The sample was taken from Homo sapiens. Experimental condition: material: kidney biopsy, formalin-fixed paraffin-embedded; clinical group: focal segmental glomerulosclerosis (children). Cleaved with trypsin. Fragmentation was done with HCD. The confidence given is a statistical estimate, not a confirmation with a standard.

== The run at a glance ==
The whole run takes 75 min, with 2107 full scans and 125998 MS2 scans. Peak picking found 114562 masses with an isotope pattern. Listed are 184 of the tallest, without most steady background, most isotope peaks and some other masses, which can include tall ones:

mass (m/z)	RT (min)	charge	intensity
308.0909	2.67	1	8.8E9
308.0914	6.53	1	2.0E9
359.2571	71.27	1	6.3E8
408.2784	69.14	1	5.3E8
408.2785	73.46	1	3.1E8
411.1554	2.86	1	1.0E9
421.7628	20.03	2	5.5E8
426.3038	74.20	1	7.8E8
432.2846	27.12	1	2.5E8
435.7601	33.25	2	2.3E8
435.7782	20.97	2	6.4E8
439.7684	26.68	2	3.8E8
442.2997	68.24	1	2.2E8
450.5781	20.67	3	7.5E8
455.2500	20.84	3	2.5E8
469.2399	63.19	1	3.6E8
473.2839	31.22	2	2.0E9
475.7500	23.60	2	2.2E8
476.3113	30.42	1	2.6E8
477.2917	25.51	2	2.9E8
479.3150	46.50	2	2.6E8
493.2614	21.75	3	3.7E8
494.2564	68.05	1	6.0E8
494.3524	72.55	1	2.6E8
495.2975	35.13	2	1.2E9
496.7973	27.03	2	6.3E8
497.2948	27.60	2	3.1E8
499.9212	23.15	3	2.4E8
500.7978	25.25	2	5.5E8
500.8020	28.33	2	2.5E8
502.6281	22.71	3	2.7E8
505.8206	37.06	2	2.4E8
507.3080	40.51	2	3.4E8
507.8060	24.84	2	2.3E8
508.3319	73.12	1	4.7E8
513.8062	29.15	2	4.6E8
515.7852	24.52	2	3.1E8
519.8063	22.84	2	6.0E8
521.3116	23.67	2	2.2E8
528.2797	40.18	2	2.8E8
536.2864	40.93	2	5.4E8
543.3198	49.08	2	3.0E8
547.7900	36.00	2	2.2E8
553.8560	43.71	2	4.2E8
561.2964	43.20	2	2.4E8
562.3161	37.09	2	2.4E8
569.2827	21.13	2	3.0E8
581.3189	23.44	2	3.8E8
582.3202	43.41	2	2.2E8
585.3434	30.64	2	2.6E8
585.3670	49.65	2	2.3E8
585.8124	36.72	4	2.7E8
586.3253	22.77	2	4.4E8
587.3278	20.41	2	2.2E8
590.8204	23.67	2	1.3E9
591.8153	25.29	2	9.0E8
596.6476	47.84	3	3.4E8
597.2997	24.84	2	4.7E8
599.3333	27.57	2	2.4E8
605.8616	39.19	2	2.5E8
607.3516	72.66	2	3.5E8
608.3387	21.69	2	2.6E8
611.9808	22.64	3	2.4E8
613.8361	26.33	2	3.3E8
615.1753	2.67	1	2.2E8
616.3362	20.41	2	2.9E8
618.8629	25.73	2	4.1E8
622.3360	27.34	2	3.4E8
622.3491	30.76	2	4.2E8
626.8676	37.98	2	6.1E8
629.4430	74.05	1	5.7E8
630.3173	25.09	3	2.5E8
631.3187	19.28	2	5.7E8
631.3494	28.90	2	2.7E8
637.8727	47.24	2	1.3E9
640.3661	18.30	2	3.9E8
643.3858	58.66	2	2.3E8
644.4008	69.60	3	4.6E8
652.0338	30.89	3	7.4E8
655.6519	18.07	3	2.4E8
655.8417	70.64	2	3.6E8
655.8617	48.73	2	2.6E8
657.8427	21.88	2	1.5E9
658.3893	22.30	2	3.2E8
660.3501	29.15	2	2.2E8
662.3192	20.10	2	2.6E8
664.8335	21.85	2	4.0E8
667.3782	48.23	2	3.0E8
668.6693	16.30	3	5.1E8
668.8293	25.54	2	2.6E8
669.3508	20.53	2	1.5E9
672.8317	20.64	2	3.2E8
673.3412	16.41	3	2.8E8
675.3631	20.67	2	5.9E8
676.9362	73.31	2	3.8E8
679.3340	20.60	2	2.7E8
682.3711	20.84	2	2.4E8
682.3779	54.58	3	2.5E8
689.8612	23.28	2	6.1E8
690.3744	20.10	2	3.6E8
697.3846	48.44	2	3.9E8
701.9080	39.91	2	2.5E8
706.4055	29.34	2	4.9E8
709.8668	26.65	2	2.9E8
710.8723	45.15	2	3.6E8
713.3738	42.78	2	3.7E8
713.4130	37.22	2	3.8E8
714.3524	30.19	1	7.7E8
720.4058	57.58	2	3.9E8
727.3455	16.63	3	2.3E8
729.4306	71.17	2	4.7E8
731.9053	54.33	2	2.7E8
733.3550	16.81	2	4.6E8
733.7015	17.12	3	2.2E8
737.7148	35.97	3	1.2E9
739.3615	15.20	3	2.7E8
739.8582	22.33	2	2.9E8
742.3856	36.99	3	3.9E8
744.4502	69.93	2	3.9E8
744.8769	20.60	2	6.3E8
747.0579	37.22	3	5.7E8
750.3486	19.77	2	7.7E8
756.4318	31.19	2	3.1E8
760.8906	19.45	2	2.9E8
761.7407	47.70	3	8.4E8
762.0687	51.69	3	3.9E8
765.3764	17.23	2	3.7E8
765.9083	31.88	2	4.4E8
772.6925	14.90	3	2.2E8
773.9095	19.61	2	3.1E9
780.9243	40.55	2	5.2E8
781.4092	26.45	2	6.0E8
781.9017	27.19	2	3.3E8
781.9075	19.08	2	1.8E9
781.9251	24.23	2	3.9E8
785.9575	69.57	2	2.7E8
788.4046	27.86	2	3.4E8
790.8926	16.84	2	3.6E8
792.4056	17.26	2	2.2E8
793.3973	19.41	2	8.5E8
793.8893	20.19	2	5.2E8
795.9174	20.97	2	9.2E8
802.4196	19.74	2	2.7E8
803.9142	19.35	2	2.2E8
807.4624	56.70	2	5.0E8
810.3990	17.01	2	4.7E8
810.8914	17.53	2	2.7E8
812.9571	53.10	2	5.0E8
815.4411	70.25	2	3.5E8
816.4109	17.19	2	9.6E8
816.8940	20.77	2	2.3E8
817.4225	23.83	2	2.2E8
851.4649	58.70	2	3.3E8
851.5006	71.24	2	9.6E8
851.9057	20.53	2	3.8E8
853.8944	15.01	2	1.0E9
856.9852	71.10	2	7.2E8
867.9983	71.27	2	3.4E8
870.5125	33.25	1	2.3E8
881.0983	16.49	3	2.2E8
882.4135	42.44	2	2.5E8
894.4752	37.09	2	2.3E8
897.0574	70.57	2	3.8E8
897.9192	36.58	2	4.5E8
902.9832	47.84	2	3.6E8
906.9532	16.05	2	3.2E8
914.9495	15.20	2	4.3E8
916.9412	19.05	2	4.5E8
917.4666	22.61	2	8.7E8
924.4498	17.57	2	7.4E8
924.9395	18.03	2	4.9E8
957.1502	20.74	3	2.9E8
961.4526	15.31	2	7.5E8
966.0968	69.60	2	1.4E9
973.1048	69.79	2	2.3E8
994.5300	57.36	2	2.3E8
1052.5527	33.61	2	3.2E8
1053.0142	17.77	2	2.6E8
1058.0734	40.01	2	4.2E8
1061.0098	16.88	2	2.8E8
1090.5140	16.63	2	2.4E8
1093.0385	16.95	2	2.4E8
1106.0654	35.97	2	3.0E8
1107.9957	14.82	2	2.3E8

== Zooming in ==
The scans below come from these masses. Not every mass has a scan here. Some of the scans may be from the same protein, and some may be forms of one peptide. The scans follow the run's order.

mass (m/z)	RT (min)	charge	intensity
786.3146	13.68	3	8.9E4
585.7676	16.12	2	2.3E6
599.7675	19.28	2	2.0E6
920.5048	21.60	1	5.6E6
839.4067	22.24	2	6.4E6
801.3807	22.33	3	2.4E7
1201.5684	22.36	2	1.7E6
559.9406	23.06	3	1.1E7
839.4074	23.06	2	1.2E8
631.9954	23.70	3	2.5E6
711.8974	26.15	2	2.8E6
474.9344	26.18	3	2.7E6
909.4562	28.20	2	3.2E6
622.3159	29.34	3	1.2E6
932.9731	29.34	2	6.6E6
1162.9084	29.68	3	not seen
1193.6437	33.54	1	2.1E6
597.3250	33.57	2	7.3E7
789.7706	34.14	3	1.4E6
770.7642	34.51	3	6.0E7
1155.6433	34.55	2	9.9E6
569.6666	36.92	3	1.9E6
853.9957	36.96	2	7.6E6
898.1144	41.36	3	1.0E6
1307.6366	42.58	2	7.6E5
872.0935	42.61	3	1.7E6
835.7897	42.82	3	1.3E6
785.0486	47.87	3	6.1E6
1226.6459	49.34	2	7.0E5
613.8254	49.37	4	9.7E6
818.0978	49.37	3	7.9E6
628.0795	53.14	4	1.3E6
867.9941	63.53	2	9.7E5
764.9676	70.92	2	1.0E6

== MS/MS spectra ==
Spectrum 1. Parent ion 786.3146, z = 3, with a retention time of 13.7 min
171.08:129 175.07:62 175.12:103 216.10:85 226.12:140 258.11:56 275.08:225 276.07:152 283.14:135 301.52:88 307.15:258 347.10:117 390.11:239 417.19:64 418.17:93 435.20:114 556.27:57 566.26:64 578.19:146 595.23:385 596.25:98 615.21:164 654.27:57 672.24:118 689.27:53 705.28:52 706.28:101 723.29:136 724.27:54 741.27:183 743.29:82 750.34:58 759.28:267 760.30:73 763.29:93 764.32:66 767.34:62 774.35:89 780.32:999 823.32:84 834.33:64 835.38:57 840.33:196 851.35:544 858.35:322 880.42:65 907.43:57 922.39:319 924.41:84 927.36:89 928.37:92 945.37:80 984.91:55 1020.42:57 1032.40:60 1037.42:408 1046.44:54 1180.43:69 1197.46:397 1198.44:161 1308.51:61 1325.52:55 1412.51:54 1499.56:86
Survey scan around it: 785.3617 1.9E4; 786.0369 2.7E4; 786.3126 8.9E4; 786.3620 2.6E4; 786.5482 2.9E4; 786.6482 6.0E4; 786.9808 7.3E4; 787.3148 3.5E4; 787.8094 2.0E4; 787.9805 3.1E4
Fragment ions:
- y2, 307.15
- y3, 435.20
- y4, 595.23
- y5, 723.29
- y6, 780.32
- y7, 851.35
- y8, 922.39
- y9, 1037.42
- y10, 1197.46
- y11, 1325.52
- y13, 1499.56
- b2, 275.08
- b3, 390.11
- b5, 615.21
- b6, 672.24
- b7, 759.28
- b8, 858.35
- b9, 945.37
- b10, 1032.40
- y3-NH3, 418.17
- y5-NH3, 706.28
- y6-NH3, 763.29
- y7-NH3, 834.33
- y10-NH3, 1180.43
- b7-H2O, 741.27
- b8-H2O, 840.33
- b9-H2O, 927.36
- int(SS), 175.07
- int(SQ), 216.10
- int(PQ), 226.12
- int(DAA), 258.11
- int(C(+57.02)D), 276.07
- int(PQG), 283.14
- int(C(+57.02)DA), 347.10
- int(PQGSVS), 556.27
Best candidate: NC(+57.02)DPQGSVSSQC(+57.02)DAAGQC(+57.02)QC(+57.02)K
Confidence: 0.99
Competing matches: none close
Protein: Basement membrane-specific heparan sulfate proteoglycan core protein (HSPG2, P98160)

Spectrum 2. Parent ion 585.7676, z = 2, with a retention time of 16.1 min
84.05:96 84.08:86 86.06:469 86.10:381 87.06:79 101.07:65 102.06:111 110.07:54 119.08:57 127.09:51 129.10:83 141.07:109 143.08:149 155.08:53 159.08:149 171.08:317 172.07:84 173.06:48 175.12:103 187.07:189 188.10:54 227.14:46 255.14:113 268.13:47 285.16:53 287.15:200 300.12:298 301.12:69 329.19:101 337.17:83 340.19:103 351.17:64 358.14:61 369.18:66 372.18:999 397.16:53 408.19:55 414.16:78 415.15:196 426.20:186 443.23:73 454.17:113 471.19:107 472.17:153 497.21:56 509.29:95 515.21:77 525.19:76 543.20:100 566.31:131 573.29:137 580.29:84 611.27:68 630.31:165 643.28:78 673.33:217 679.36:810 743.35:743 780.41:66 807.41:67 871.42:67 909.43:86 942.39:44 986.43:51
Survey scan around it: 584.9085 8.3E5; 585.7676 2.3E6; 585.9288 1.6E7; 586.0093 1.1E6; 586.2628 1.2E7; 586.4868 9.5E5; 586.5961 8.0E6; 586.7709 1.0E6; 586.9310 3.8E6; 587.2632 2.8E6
Fragment ions:
- y1, 175.12
- y6, 580.29
- y8, 780.41
- y9, 909.43
- immonium E-H2O, 84.05
- immonium L/I, 86.10
- immonium E, 102.06
Best candidate: TC(+57.02)ESLGAGGYR
Confidence: 0.90
Competing matches: none close
Protein: Basement membrane-specific heparan sulfate proteoglycan core protein (HSPG2, P98160)

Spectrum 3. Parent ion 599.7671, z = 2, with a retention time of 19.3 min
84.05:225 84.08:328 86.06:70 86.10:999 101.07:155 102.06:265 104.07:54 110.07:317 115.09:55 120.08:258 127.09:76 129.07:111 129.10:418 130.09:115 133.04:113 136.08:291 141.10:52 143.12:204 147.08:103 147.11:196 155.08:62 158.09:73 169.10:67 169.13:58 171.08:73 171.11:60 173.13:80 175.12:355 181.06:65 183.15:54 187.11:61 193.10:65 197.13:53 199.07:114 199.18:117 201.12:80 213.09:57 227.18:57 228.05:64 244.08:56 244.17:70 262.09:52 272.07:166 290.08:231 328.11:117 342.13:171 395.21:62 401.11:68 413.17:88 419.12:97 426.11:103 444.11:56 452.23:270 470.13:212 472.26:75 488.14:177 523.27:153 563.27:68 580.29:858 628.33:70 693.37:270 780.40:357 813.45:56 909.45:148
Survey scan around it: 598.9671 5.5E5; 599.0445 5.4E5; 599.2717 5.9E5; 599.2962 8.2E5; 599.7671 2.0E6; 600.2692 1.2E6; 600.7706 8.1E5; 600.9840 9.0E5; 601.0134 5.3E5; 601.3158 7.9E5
Relative to scan 2, the neutral mass is about 28.00 Da heavier. The peaks in common include scan 2's y1, y6 and y8.
Fragment ions:
- y1, 175.12
- y3, 395.21
- y4, 452.23
- y5, 523.27
- y6, 580.29
- y7, 693.37
- y8, 780.40
- y9, 909.45
- b2, 290.08
- b3, 419.12
- y1-NH3, 158.09
- y6-NH3, 563.27
- b2-H2O, 272.07
- b4-H2O, 488.14
- a1, 102.06
- a2, 262.09
- int(LG-CO), 143.12
- int(LG), 171.11
- int(SL-CO), 173.13
- int(SL), 201.12
- immonium E-H2O, 84.05
- immonium L/I, 86.10
- immonium C(cam), 133.04
- immonium Y, 136.08
Best candidate: (+27.99)-TC(+57.02)ESLGAGGYR
Confidence: 0.90
Competing matches: none close
Protein: Basement membrane-specific heparan sulfate proteoglycan core protein (HSPG2, P98160)

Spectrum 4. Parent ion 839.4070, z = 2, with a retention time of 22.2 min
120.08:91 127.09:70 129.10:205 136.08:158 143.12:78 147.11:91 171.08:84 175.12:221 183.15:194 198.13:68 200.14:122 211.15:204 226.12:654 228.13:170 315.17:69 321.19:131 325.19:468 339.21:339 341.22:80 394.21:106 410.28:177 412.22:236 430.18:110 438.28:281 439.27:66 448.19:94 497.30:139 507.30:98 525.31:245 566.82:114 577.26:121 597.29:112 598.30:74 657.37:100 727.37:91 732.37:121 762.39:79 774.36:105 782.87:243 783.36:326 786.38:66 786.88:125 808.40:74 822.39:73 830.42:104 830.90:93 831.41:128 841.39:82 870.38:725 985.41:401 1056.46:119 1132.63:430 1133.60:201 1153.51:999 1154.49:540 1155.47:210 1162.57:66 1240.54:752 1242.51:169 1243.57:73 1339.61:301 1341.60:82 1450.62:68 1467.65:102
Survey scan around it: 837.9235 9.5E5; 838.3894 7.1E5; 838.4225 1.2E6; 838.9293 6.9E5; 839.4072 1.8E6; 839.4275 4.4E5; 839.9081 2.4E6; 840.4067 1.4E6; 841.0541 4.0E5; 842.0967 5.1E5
Fragment ions:
- y1, 175.12
- y4, 597.29
- y6, 783.36
- y7, 870.38
- y8, 985.41
- y9, 1056.46
- y10, 1153.51
- y10(2+), 577.26
- y11, 1240.54
- y12, 1339.61
- y14(2+), 782.87
- b2, 211.15
- b3, 339.21
- b4, 438.28
- b5, 525.31
- b3-H2O, 321.19
- a2, 183.15
- a4, 410.28
- int(PQ-CO), 198.13
- int(QV-CO), 200.14
- int(PQ), 226.12
- int(QV), 228.13
- int(QVS), 315.17
- int(PQV), 325.19
- int(PQVS), 412.22
- immonium Y, 136.08
Best candidate: LPQVSPADSGEYVC(+57.02)R
Confidence: 0.99
Competing matches: none close
Protein: Basement membrane-specific heparan sulfate proteoglycan core protein (HSPG2, P98160)

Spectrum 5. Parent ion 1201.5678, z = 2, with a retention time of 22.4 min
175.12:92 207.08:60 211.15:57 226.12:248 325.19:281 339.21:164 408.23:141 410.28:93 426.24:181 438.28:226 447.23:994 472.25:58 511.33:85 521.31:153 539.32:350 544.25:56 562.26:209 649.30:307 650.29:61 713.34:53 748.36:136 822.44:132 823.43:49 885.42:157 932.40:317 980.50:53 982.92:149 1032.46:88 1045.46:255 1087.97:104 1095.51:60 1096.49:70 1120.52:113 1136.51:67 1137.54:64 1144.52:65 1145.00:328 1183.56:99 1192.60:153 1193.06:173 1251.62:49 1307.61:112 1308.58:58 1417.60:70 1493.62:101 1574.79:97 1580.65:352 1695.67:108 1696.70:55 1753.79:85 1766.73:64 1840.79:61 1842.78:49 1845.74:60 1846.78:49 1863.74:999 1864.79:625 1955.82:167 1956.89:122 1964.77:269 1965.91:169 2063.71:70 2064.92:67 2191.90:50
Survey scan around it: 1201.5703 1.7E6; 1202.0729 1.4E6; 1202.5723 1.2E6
Fragment ions:
- y1, 175.12
- y5, 447.23
- y6, 562.26
- y7, 649.30
- y8, 748.36
- y9, 885.42
- y10, 1045.46
- y11, 1144.52
- y12, 1307.61
- y14, 1493.62
- y15, 1580.65
- y16, 1695.67
- y17, 1766.73
- y18(2+), 932.40
- y19(2+), 982.92
- y20(2+), 1032.46
- y21(2+), 1096.49
- y22(2+), 1145.00
- b2, 211.15
- b3, 339.21
- b4, 438.28
- b5, 539.32
- b8, 822.44
- b11, 1095.51
- b16, 1753.79
- y6-H2O, 544.25
- y18-NH3, 1846.78
- y21-NH3(2+), 1087.97
- y22-NH3(2+), 1136.51
- b5-H2O, 521.31
- a4, 410.28
- p-NH3(2+), 1193.06
- int(PQ), 226.12
- int(PQV), 325.19
- int(PQVT), 426.24
Best candidate: IPQVTPADSGEYVC(+57.02)HVSN(+0.98)GAGSR
Confidence: 0.99
Competing matches: none close
Protein: Basement membrane-specific heparan sulfate proteoglycan core protein (HSPG2, P98160)

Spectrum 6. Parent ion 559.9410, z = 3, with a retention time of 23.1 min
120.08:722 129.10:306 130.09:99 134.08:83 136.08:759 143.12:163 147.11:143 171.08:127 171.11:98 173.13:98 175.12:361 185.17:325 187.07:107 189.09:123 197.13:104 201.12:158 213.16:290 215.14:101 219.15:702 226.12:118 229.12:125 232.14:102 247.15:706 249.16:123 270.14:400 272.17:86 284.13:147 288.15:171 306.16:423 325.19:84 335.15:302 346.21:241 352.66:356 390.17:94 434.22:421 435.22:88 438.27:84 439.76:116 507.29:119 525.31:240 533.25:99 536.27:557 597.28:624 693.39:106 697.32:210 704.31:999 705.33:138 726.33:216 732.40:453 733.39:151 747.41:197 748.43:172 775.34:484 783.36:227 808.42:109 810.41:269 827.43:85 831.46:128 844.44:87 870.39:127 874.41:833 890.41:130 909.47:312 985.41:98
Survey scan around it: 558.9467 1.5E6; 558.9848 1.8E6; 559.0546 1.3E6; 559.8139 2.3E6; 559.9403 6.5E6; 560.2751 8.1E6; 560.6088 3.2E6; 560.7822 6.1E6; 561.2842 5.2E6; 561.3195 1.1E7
The same neutral mass as scan 4, in a different charge state. The peaks in common include scan 4's b4, b5, y1, y4, y6, y7 and y8.
Fragment ions:
- y1, 175.12
- y2, 335.15
- y3, 434.22
- y4, 597.28
- y5, 726.33
- y6, 783.36
- y7, 870.39
- y8, 985.41
- b4, 438.27
- b5, 525.31
- b7, 693.39
- b8, 808.42
- b5-H2O, 507.29
- int(PAD), 284.13
- int(PQV), 325.19
- immonium Y, 136.08
Best candidate: LPQVSPADSGEYVC(+57.02)R
Confidence: 0.99
Competing matches: none close
Protein: Basement membrane-specific heparan sulfate proteoglycan core protein (HSPG2, P98160)
Likely co-fragmented peptide: FVVAPGEDMR (2+), giving b2 247.15, y2 306.16, b3 346.21, y6 704.31, y7 775.34, y8 874.41

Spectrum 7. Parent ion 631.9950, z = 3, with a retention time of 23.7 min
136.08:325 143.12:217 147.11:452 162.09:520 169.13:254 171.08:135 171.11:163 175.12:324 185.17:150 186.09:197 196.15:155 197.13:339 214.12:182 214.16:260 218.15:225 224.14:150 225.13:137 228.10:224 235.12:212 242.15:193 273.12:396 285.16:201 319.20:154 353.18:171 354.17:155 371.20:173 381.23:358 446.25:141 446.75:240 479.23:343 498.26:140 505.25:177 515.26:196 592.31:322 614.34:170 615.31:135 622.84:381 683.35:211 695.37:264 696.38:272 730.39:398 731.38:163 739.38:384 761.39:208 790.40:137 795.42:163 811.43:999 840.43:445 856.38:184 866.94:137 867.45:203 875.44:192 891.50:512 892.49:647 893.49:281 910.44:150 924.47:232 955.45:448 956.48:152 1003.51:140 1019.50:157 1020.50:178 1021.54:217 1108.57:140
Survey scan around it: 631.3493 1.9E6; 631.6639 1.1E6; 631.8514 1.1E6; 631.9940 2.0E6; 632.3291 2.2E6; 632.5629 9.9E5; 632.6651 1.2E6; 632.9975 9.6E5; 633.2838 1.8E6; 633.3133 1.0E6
Fragment ions:
- y1, 147.11
- y2, 218.15
- y3, 319.20
- y4, 479.23
- y5, 592.31
- y6, 739.38
- y15(2+), 811.43
- b2, 273.12
- b8, 840.43
- b9, 955.45
- y16-NH3(2+), 866.94
- y16-NH3(2+) 13C, 867.45
Best candidate: (+57.02)-SQSVRPGADVTFIC(+57.02)TAK
Confidence: 0.70
Competing matches: none close
Protein: Basement membrane-specific heparan sulfate proteoglycan core protein (HSPG2, P98160), if the peptide is right

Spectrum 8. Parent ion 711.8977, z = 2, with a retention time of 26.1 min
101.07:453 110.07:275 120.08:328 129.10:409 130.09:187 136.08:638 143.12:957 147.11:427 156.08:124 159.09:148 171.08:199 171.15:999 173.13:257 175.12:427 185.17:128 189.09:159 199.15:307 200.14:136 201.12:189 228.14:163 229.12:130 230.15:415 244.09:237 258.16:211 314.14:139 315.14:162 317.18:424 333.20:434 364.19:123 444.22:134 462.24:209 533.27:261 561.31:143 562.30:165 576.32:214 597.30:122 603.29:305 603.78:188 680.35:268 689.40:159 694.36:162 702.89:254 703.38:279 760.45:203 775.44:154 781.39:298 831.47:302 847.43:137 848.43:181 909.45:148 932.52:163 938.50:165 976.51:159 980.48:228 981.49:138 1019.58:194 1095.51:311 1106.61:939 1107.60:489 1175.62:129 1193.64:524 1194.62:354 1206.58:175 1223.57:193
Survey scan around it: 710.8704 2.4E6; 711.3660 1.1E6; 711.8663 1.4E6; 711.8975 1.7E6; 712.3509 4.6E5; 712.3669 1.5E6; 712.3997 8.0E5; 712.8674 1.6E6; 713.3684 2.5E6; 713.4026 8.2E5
Fragment ions:
- y1, 175.12
- y3, 462.24
- y4, 561.31
- y6, 775.44
- y7, 938.50
- y9, 1106.61
- y10, 1193.64
- b2, 230.15
- b3, 317.18
- y2-H2O, 258.16
- y10-H2O, 1175.62
- p-H2O(2+), 702.89
- p-NH3(2+), 703.38
- immonium Y, 136.08
- immonium W, 159.09
Best candidate: SK(+14.02)SPAYTLVWTR
Confidence: 0.90
Competing matches: none close
Protein: Basement membrane-specific heparan sulfate proteoglycan core protein (HSPG2, P98160)

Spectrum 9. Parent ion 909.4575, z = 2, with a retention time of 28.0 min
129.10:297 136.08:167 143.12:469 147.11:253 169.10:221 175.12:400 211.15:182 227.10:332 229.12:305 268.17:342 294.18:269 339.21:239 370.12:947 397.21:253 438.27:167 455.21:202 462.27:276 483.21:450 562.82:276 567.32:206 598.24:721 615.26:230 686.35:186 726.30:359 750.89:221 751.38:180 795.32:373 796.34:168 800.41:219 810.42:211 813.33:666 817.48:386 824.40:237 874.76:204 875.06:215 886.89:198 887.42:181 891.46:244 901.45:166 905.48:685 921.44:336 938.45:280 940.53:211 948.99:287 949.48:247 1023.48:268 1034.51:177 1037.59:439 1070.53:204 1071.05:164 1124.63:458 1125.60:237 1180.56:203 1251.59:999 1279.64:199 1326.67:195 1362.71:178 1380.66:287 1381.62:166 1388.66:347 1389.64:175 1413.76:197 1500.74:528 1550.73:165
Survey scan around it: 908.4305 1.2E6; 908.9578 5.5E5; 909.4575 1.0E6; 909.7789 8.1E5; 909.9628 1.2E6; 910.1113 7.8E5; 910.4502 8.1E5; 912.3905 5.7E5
Fragment ions:
- y1, 175.12
- y7, 938.45
- y10, 1251.59
- y13, 1550.73
- y14(2+), 824.40
- b2, 268.17
- b3, 339.21
- b4, 438.27
- b5, 567.32
- y7-NH3, 921.44
- a1, 143.12
- int(PAVE), 397.21
- immonium Y, 136.08
Best candidate: (+57.02)-LPAVEPTDQAQYLC(+57.02)R
Confidence: 0.85
Competing matches: none close
Protein: Basement membrane-specific heparan sulfate proteoglycan core protein (HSPG2, P98160)

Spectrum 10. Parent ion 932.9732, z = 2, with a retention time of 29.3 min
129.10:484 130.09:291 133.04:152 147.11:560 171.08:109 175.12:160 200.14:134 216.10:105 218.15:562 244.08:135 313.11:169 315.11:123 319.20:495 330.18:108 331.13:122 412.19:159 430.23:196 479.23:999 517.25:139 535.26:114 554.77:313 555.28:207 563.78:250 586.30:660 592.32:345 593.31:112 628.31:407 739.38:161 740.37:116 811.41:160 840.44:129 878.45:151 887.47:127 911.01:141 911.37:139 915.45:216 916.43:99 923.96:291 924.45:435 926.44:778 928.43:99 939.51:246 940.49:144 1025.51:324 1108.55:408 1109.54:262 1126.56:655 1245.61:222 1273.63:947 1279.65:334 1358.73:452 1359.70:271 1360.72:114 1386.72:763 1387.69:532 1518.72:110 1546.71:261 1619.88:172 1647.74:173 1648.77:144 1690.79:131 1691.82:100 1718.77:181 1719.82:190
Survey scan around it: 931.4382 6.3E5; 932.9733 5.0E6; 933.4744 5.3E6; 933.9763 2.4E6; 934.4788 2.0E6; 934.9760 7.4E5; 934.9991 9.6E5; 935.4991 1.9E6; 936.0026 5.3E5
Fragment ions:
- y1, 147.11
- y2, 218.15
- y3, 319.20
- y4, 479.23
- y5, 592.32
- y6, 739.38
- y7, 840.44
- y8, 939.51
- y12, 1279.65
- b3, 331.13
- b5, 586.30
- b7, 740.37
- b8, 811.41
- b9, 926.44
- b10, 1025.51
- b11, 1126.56
- b11(2+), 563.78
- b12, 1273.63
- b13, 1386.72
- y1-H2O, 129.10
- y1-NH3, 130.09
- y2-H2O, 200.14
- b3-H2O, 313.11
- b4-H2O, 412.19
- b11-H2O, 1108.55
- b11-NH3, 1109.54
- b11-H2O(2+), 554.77
- b12-H2O(2+), 628.31
- a2, 216.10
- p-H2O(2+), 923.96
- p-NH3(2+), 924.45
- immonium C(cam), 133.04
Best candidate: (+27.99)-SQSVRPGADVTFIC(+57.02)TAK
Confidence: 0.90
Competing matches: none close
Protein: Basement membrane-specific heparan sulfate proteoglycan core protein (HSPG2, P98160)

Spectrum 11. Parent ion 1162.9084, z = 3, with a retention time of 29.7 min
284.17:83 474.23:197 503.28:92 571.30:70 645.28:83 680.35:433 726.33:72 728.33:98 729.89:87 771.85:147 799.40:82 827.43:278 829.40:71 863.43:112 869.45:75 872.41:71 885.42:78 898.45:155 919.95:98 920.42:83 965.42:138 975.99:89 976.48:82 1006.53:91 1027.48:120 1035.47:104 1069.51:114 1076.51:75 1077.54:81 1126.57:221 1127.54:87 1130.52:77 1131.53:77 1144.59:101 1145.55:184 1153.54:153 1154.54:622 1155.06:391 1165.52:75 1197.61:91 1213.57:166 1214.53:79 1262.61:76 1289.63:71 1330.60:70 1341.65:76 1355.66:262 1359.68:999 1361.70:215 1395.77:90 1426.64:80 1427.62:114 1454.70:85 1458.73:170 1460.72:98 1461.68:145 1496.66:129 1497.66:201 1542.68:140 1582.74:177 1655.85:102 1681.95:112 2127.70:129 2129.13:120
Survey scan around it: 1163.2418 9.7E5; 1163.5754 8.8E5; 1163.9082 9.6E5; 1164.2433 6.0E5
Fragment ions:
- y2, 284.17
- y4, 571.30
- y7, 869.45
- y8, 1006.53
- y9, 1077.54
- y11, 1262.61
- y12, 1359.68
- y12(2+), 680.35
- y13, 1458.73
- y13(2+), 729.89
- b7, 728.33
- b10, 1027.48
- b15, 1542.68
- b15(2+), 771.85
- b17(2+), 885.42
- b18(2+), 965.42
Best candidate: IESSSSHVAEGETLDLNC(+57.02)VVPGQAHAQVTWHK
Confidence: 0.90
Competing matches: none close
Protein: Basement membrane-specific heparan sulfate proteoglycan core protein (HSPG2, P98160)

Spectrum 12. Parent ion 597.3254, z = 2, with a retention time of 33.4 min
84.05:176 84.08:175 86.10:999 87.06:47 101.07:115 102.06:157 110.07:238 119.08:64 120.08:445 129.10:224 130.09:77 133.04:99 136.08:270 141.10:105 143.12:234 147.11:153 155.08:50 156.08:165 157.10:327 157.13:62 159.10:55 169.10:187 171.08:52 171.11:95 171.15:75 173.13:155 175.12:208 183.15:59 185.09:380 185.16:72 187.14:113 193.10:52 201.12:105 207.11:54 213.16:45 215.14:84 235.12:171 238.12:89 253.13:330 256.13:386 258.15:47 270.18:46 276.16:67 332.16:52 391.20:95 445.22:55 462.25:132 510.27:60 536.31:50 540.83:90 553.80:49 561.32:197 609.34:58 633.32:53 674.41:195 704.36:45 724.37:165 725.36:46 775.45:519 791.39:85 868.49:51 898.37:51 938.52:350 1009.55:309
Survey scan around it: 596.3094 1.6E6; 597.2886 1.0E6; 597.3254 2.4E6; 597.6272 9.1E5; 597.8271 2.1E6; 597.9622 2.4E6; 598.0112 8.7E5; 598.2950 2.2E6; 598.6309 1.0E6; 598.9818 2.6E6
Relative to scan 8, the neutral mass is about 229.14 Da lighter. The peaks in common include that scan's y1, y3, y4 and y6.
Fragment ions:
- y1, 175.12
- y2, 276.16
- y3, 462.25
- y4, 561.32
- y5, 674.41
- y6, 775.45
- y7, 938.52
- y8, 1009.55
- y9(2+), 553.80
- b2, 185.09
- b3, 256.13
- y3-NH3, 445.22
- b3-H2O, 238.12
- a2, 157.10
- int(PA-CO), 141.10
- int(PA), 169.10
- int(LV-CO), 185.16
- int(TL-CO), 187.14
- int(LV), 213.16
- int(TL), 215.14
- int(PAY), 332.16
- immonium L/I, 86.10
- immonium Y, 136.08
- immonium W, 159.10
Best candidate: SPAYTLVWTR
Confidence: 0.99
Competing matches: none close
Protein: Basement membrane-specific heparan sulfate proteoglycan core protein (HSPG2, P98160)

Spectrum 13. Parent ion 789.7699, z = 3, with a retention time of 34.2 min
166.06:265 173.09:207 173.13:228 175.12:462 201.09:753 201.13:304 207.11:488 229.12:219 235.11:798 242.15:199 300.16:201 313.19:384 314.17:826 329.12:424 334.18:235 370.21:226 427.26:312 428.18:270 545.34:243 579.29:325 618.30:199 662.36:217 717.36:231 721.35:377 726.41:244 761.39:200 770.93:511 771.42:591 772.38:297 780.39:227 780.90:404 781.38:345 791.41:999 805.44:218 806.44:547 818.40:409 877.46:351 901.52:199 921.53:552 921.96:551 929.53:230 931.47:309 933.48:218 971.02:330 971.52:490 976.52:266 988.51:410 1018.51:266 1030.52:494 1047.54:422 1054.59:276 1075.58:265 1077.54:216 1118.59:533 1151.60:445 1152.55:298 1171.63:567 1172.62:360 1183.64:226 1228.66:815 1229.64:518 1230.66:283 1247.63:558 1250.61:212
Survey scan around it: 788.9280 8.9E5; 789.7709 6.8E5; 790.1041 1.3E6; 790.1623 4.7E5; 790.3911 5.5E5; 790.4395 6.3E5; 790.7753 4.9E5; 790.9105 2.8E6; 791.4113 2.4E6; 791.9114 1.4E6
Fragment ions:
- y1, 175.12
- y4, 618.30
- y5, 717.36
- y6, 818.40
- y8, 1018.51
- y10, 1228.66
- y13(2+), 770.93
- y14(2+), 806.44
- y17(2+), 971.02
- b2, 201.09
- b3, 314.17
- b4, 427.26
- y19-NH3(2+), 1075.58
- a2, 173.09
- int(PSK), 313.19
Best candidate: AELLVTEAPSKPITVTVE(+57.02)EQR
Confidence: 0.35
Competing matches: AELLVTEAPSKPITVTVEE(+57.02)QR [0.35]
Protein: Basement membrane-specific heparan sulfate proteoglycan core protein (HSPG2, P98160), if the peptide is right

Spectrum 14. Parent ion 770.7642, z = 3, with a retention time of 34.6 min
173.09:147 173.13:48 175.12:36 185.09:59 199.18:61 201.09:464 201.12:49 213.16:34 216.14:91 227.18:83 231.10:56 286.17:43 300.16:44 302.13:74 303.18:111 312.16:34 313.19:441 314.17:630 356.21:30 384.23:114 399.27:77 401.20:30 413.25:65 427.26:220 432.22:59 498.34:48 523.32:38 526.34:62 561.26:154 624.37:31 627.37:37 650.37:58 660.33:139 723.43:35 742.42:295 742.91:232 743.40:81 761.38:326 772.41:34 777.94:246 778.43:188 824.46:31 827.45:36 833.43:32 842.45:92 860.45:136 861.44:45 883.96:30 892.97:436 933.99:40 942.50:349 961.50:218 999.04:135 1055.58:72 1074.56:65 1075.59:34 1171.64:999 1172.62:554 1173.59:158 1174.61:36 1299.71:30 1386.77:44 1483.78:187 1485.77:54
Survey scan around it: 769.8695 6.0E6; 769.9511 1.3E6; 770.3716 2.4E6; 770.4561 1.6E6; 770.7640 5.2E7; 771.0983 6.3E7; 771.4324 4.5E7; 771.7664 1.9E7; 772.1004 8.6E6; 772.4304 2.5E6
Fragment ions:
- y1, 175.12
- y2, 303.18
- y3, 432.22
- y4, 561.26
- y5, 660.33
- y6, 761.38
- y7, 860.45
- y8, 961.50
- y9, 1074.56
- y10, 1171.64
- y11, 1299.71
- y11(2+), 650.37
- y12, 1386.77
- y13, 1483.78
- y13(2+), 742.42
- y14(2+), 777.94
- y15(2+), 842.45
- y16(2+), 892.97
- y17(2+), 942.50
- y18(2+), 999.04
- y19(2+), 1055.58
- b2, 201.09
- b3, 314.17
- b4, 427.26
- b6, 627.37
- b8, 827.45
- y15-H2O(2+), 833.43
- y16-H2O(2+), 883.96
- y17-NH3(2+), 933.99
- a2, 173.09
- a3, 286.17
- int(VT-CO), 173.13
- int(PS), 185.09
- int(LL-CO), 199.18
- int(VT), 201.12
- int(LV), 213.16
- int(SK), 216.14
- int(LL), 227.18
- int(TE), 231.10
- int(TEA), 302.13
- int(PSK), 313.19
- int(APSK), 384.23
- int(VTEA), 401.20
Best candidate: AELLVTEAPSKPITVTVEEQR
Confidence: 0.99
Competing matches: none close
Protein: Basement membrane-specific heparan sulfate proteoglycan core protein (HSPG2, P98160)

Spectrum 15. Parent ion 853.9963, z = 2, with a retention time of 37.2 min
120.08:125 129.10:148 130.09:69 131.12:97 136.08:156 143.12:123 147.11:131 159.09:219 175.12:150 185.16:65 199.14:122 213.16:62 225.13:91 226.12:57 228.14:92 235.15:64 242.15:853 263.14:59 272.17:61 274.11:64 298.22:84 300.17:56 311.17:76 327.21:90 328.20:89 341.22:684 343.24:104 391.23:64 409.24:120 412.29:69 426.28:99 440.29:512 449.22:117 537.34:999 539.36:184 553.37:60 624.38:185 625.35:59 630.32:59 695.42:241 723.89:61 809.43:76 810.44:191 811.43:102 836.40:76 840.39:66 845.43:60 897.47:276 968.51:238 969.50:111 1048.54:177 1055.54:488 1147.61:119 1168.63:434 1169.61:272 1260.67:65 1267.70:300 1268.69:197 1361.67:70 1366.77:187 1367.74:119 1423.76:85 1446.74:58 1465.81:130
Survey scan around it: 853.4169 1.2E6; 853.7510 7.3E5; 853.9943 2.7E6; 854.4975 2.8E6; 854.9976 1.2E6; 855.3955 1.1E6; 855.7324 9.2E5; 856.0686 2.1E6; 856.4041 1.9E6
Fragment ions:
- y1, 147.11
- y3, 343.24
- y5, 537.34
- y6, 624.38
- y7, 695.42
- y8, 810.44
- y9, 897.47
- y10, 968.51
- y11, 1055.54
- y12, 1168.63
- y14, 1366.77
- b2, 242.15
- b3, 341.22
- b4, 440.29
- b5, 539.36
- b13, 1267.70
- y1-H2O, 129.10
- y1-NH3, 130.09
- y13-H2O(2+), 625.35
- b2-NH3, 225.13
- a4, 412.29
- int(VL-CO), 185.16
- int(VV), 199.14
- int(VL), 213.16
- int(QV), 228.14
Best candidate: IQVVVLSASDASPPPVK
Confidence: 0.99
Competing matches: none close
Protein: Basement membrane-specific heparan sulfate proteoglycan core protein (HSPG2, P98160)

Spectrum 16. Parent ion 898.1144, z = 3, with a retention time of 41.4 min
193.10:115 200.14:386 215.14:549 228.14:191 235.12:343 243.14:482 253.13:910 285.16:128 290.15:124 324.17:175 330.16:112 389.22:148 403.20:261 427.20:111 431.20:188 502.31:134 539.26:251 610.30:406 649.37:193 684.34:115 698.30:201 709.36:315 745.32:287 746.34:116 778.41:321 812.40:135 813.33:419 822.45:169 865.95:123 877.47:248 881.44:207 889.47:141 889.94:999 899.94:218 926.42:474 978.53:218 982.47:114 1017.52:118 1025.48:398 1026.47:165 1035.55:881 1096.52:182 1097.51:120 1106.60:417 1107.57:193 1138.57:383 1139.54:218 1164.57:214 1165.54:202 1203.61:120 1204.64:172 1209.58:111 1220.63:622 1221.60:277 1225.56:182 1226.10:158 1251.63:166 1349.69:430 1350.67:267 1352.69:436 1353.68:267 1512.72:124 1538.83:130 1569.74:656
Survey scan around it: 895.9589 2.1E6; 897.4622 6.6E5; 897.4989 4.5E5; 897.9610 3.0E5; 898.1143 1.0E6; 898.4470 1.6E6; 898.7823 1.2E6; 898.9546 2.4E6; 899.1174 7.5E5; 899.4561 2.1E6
Fragment ions:
- y2, 253.13
- y3, 324.17
- y5, 539.26
- y6, 610.30
- y7, 709.36
- y8, 822.45
- y9, 982.47
- y10, 1096.52
- y22(2+), 1138.57
- b2, 243.14
- b3, 330.16
- y2-H2O, 235.12
- b14-H2O, 1350.67
- a2, 215.14
Best candidate: IESSSASLANGHTLDLNC(+57.02)LVASQAPH
Confidence: 0.90
Competing matches: none close
Protein: Basement membrane-specific heparan sulfate proteoglycan core protein (HSPG2, P98160)

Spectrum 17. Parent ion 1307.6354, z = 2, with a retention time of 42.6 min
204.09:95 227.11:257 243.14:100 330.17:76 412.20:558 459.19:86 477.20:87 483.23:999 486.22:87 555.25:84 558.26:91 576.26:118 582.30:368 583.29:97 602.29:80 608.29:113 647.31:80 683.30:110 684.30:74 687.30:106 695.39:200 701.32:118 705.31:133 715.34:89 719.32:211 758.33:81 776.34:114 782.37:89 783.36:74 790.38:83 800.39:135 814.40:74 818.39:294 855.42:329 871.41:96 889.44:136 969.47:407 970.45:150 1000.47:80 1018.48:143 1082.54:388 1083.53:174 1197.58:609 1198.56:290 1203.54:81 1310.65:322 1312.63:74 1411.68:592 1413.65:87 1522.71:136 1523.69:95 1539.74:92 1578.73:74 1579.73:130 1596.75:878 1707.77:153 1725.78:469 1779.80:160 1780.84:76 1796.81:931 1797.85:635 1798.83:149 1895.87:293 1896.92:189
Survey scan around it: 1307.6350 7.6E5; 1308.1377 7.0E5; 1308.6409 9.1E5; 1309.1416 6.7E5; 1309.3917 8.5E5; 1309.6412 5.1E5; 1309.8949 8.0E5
Fragment ions:
- y2, 227.11
- y4, 412.20
- y5, 483.23
- y6, 582.30
- y7, 695.39
- y8, 855.42
- y9, 969.47
- y10, 1082.54
- y11, 1197.58
- y12, 1310.65
- y14, 1539.74
- b2, 243.14
- b3, 330.17
- b7, 719.32
- b8, 818.39
- b9, 889.44
- b10, 1018.48
- b12, 1203.54
- y12-NH3(2+), 647.31
- y15-NH3, 1579.73
- y15-NH3(2+), 790.38
- b5-H2O, 486.22
- b7-H2O, 701.32
- b8-H2O, 800.39
- b9-H2O, 871.41
- b10-H2O, 1000.47
Best candidate: IESSSSQVAEGQTLDLNC(+57.02)LVAGQAH
Confidence: 0.99
Competing matches: none close
Protein: Basement membrane-specific heparan sulfate proteoglycan core protein (HSPG2, P98160)

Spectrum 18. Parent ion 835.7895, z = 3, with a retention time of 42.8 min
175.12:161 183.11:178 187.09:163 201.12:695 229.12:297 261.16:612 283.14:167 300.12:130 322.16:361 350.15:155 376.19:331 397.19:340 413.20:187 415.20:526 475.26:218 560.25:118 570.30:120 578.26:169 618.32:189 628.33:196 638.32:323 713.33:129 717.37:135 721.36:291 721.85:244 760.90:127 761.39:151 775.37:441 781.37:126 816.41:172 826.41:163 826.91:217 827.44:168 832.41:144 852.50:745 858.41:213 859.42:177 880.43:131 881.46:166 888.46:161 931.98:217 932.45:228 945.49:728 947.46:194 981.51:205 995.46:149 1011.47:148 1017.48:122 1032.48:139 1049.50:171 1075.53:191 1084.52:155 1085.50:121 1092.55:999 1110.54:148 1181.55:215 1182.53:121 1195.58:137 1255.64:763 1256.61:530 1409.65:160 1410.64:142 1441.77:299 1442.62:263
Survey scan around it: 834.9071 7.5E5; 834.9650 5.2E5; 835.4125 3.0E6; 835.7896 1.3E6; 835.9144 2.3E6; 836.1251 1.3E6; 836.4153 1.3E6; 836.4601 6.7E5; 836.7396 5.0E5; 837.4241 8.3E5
Fragment ions:
- y1, 175.12
- y8, 852.50
- y15(2+), 760.90
- y17(2+), 881.46
- y18(2+), 931.98
- y19(2+), 981.51
- b16(2+), 827.44
- y16-NH3(2+), 816.41
- b3-H2O, 300.12
- b4-H2O, 413.20
- b13-H2O, 1255.64
- b13-NH3, 1256.61
Best candidate: ETSLIVTIQGSGSSH(+57.02)VPSVSPPIR
Confidence: 0.35
Competing matches: none close
Protein: Basement membrane-specific heparan sulfate proteoglycan core protein (HSPG2, P98160), if the peptide is right

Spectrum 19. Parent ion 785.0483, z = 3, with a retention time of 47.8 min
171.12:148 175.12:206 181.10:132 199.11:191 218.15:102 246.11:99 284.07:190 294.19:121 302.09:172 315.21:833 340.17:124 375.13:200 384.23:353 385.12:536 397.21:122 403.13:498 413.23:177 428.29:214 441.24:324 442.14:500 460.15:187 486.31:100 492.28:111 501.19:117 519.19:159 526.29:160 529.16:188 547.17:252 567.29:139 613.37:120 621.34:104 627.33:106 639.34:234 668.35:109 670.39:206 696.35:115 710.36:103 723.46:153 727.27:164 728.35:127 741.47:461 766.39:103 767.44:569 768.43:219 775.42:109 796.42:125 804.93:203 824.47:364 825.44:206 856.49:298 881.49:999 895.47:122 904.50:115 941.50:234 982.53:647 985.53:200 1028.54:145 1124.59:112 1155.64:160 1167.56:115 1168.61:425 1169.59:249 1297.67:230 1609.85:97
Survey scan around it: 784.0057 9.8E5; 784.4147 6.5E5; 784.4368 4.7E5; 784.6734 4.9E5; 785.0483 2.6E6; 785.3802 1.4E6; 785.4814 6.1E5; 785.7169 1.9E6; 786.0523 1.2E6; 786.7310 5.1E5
Fragment ions:
- y2, 218.15
- y3, 315.21
- y4, 428.29
- y6, 613.37
- y7, 670.39
- y8, 767.44
- y8(2+), 384.23
- y9, 824.47
- y10, 881.49
- y10(2+), 441.24
- y11, 982.53
- y12, 1168.61
- y13, 1297.67
- y16(2+), 804.93
- b3, 302.09
- b4, 403.13
- b5, 460.15
- b6, 547.17
- y16-NH3(2+), 796.42
- y18-NH3(2+), 895.47
- b3-H2O, 284.07
- b4-H2O, 385.12
- b5-H2O, 442.14
- b6-H2O, 529.16
- b8-H2O, 727.27
- a4, 375.13
- a6, 519.19
- int(PT-H2O), 181.10
- int(PT), 199.11
- int(PTPTLE), 639.34
Best candidate: C(+39.99)SATGSPTPTLEWTGGPGGQLPAK
Confidence: 0.70
Competing matches: none close
Protein: Basement membrane-specific heparan sulfate proteoglycan core protein (HSPG2, P98160), if the peptide is right

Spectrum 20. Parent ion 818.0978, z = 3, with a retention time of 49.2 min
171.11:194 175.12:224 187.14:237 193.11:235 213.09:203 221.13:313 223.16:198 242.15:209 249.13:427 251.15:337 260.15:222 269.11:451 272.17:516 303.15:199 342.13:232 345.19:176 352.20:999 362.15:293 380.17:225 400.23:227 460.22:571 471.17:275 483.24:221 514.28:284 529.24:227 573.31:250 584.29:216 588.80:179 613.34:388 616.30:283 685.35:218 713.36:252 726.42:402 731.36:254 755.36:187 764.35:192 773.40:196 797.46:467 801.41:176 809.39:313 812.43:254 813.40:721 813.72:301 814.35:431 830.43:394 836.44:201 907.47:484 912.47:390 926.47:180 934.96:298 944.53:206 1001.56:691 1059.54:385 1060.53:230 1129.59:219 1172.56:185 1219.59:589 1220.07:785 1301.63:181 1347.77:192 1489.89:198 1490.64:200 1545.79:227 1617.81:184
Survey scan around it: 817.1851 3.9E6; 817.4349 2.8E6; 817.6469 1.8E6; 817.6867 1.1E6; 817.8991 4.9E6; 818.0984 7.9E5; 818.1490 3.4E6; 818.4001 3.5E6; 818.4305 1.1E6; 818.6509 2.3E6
Fragment ions:
- y1, 175.12
- y3, 400.23
- y4, 514.28
- y5, 613.34
- y6, 726.42
- y7, 797.46
- y8, 944.53
- y9, 1001.56
- y10, 1129.59
- y14, 1545.79
- y14(2+), 773.40
- b2, 251.15
- b6(2+), 345.19
- b7, 836.44
- b8, 907.47
- b11(2+), 588.80
- y4-NH3(2+), 249.13
- a2, 223.16
- p-NH3(3+), 812.43
Best candidate: HLISTHFAPGDFQGFALVNPQR
Confidence: 0.99
Competing matches: none close
Protein: Basement membrane-specific heparan sulfate proteoglycan core protein (HSPG2, P98160)

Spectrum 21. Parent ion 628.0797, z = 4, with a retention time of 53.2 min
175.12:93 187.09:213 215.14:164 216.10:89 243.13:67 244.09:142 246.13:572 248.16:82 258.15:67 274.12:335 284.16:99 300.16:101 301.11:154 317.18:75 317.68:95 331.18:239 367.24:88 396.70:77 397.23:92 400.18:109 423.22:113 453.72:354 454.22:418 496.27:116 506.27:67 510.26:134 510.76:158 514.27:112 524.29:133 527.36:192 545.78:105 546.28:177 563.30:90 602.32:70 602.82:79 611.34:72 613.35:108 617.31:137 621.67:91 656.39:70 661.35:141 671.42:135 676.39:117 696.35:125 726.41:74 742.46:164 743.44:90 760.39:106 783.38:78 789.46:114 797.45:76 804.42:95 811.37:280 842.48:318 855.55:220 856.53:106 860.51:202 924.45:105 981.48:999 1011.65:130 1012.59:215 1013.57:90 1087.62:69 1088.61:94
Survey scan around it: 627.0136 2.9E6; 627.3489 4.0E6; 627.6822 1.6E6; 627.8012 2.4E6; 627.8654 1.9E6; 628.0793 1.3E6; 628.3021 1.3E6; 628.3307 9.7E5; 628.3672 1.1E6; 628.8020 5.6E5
Fragment ions:
- y1, 175.12
- y4, 514.27
- y5, 613.35
- y7, 797.45
- y12(2+), 696.35
- b11(2+), 617.31
- b14(2+), 783.38
- y4-H2O, 496.27
Best candidate: (+57.02)-HLISTHFAPGDFQGFALVNPQR
Confidence: 0.30
Competing matches: none close
Protein: Basement membrane-specific heparan sulfate proteoglycan core protein (HSPG2, P98160), if the peptide is right

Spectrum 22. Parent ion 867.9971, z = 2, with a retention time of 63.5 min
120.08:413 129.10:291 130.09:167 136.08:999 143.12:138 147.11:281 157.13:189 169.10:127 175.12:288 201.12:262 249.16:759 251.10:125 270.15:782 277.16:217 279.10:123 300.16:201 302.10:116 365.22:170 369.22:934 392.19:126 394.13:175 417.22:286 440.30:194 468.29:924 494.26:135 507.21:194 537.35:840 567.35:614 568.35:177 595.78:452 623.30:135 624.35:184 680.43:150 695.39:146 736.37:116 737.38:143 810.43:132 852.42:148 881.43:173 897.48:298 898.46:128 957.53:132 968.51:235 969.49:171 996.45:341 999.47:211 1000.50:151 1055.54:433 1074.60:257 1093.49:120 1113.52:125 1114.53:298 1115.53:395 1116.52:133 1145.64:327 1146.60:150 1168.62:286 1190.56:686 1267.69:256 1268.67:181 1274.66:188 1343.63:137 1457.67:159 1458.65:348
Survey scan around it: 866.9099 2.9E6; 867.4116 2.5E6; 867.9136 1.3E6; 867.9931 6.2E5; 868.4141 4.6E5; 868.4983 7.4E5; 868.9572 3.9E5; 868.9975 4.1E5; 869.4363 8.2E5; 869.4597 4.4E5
Compared with scan 15, this peptide measures about 28.00 Da heavier. The peaks in common include that scan's y1, y5, y8, y9, y10, y11 and y12. Shifted by that mass: scan 15's b2 to 270.15, b3 to 369.22, b4 to 468.29, b5 to 567.35.
Fragment ions:
- y1, 147.11
- y5, 537.35
- y8, 810.43
- y9, 897.48
- y10, 968.51
- y11, 1055.54
- y12, 1168.62
- y13, 1267.69
- b2, 270.15
- b3, 369.22
- b4, 468.29
- b5, 567.35
- b6, 680.43
- y1-H2O, 129.10
- y1-NH3, 130.09
Best candidate: (+27.99)-IQVVVLSASDASPPPVK
Confidence: 0.90
Competing matches: none close
Protein: Basement membrane-specific heparan sulfate proteoglycan core protein (HSPG2, P98160)

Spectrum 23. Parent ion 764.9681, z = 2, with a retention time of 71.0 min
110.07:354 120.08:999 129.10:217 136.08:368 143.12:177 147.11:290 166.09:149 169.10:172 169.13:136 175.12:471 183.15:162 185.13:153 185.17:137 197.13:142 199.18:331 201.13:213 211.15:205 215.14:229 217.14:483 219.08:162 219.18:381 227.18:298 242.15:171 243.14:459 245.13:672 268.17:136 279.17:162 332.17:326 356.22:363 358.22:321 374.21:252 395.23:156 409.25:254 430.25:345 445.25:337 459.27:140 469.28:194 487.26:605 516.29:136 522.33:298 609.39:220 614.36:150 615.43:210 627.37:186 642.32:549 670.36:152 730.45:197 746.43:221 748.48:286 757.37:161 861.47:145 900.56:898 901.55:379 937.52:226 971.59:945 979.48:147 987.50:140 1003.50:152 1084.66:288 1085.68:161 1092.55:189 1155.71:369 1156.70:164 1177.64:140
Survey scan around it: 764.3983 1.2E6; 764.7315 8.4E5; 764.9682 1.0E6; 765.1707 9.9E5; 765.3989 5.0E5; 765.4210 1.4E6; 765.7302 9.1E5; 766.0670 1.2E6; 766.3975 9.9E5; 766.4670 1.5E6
Fragment ions:
- y1, 175.12
- y5, 615.43
- y6, 730.45
- y8, 900.56
- y9, 971.59
- y10, 1084.66
- y11, 1155.71
- b2, 227.18
- b3, 374.21
- b4, 445.25
- a2, 199.18
- int(LAG), 242.15
- int(LM(+15.99)A), 332.17
Best candidate: LLM(+15.99)ALAGIDTLLIR
Confidence: 0.99
Competing matches: none close
Protein: Basement membrane-specific heparan sulfate proteoglycan core protein (HSPG2, P98160)

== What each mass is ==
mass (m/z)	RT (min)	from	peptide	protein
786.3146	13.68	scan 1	NC(+57.02)DPQGSVSSQC(+57.02)DAAGQC(+57.02)QC(+57.02)K	HSPG2
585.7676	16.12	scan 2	TC(+57.02)ESLGAGGYR	HSPG2
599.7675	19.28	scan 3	(+27.99)-TC(+57.02)ESLGAGGYR	HSPG2
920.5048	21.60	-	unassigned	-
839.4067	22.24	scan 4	LPQVSPADSGEYVC(+57.02)R	HSPG2
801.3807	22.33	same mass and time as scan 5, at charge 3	IPQVTPADSGEYVC(+57.02)HVSN(+0.98)GAGSR	HSPG2
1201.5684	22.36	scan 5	IPQVTPADSGEYVC(+57.02)HVSN(+0.98)GAGSR	HSPG2
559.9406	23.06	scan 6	LPQVSPADSGEYVC(+57.02)R	HSPG2
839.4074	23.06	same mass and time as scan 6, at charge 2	LPQVSPADSGEYVC(+57.02)R	HSPG2
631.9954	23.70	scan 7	(+57.02)-SQSVRPGADVTFIC(+57.02)TAK (uncertain)	HSPG2, if the peptide is right
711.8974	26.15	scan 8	SK(+14.02)SPAYTLVWTR	HSPG2
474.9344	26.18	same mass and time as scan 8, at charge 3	SK(+14.02)SPAYTLVWTR	HSPG2
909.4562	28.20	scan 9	(+57.02)-LPAVEPTDQAQYLC(+57.02)R	HSPG2
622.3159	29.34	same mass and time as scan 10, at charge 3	(+27.99)-SQSVRPGADVTFIC(+57.02)TAK	HSPG2
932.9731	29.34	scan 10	(+27.99)-SQSVRPGADVTFIC(+57.02)TAK	HSPG2
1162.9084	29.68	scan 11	IESSSSHVAEGETLDLNC(+57.02)VVPGQAHAQVTWHK	HSPG2
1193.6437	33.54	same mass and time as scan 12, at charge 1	SPAYTLVWTR	HSPG2
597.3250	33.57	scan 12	SPAYTLVWTR	HSPG2
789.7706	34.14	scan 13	AELLVTEAPSKPITVTVE(+57.02)EQR (only a guess)	HSPG2, if the peptide is right
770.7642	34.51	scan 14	AELLVTEAPSKPITVTVEEQR	HSPG2
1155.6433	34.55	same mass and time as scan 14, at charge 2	AELLVTEAPSKPITVTVEEQR	HSPG2
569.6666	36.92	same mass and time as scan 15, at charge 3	IQVVVLSASDASPPPVK	HSPG2
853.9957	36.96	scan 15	IQVVVLSASDASPPPVK	HSPG2
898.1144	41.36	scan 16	IESSSASLANGHTLDLNC(+57.02)LVASQAPH	HSPG2
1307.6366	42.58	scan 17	IESSSSQVAEGQTLDLNC(+57.02)LVAGQAH	HSPG2
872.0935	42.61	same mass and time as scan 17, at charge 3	IESSSSQVAEGQTLDLNC(+57.02)LVAGQAH	HSPG2
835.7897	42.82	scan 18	ETSLIVTIQGSGSSH(+57.02)VPSVSPPIR (only a guess)	HSPG2, if the peptide is right
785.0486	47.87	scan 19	C(+39.99)SATGSPTPTLEWTGGPGGQLPAK (uncertain)	HSPG2, if the peptide is right
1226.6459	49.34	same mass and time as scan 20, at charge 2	HLISTHFAPGDFQGFALVNPQR	HSPG2
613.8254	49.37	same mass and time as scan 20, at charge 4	HLISTHFAPGDFQGFALVNPQR	HSPG2
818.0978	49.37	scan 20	HLISTHFAPGDFQGFALVNPQR	HSPG2
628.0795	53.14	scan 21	(+57.02)-HLISTHFAPGDFQGFALVNPQR (only a guess)	HSPG2, if the peptide is right
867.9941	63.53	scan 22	(+27.99)-IQVVVLSASDASPPPVK	HSPG2
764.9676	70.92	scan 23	LLM(+15.99)ALAGIDTLLIR	HSPG2

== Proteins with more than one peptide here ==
- Scans 1, 2, 3, 4, 5, 6, 8, 9, 10, 11, 12, 14, 15, 16, 17, 20, 22 and 23: 15 peptides of Basement membrane-specific heparan sulfate proteoglycan core protein (HSPG2, P98160). These scans cover residues 1077-1090, 1276-1296, 1342-1363, 1627-1637, 1759-1808, 1920-1934, 2038-2054, 2104-2118, 2441-2465, 2538-2563, 2587-2609 and 2731-2762 of its 4391 residues. Scans 7, 13, 18, 19 and 21 may belong here too.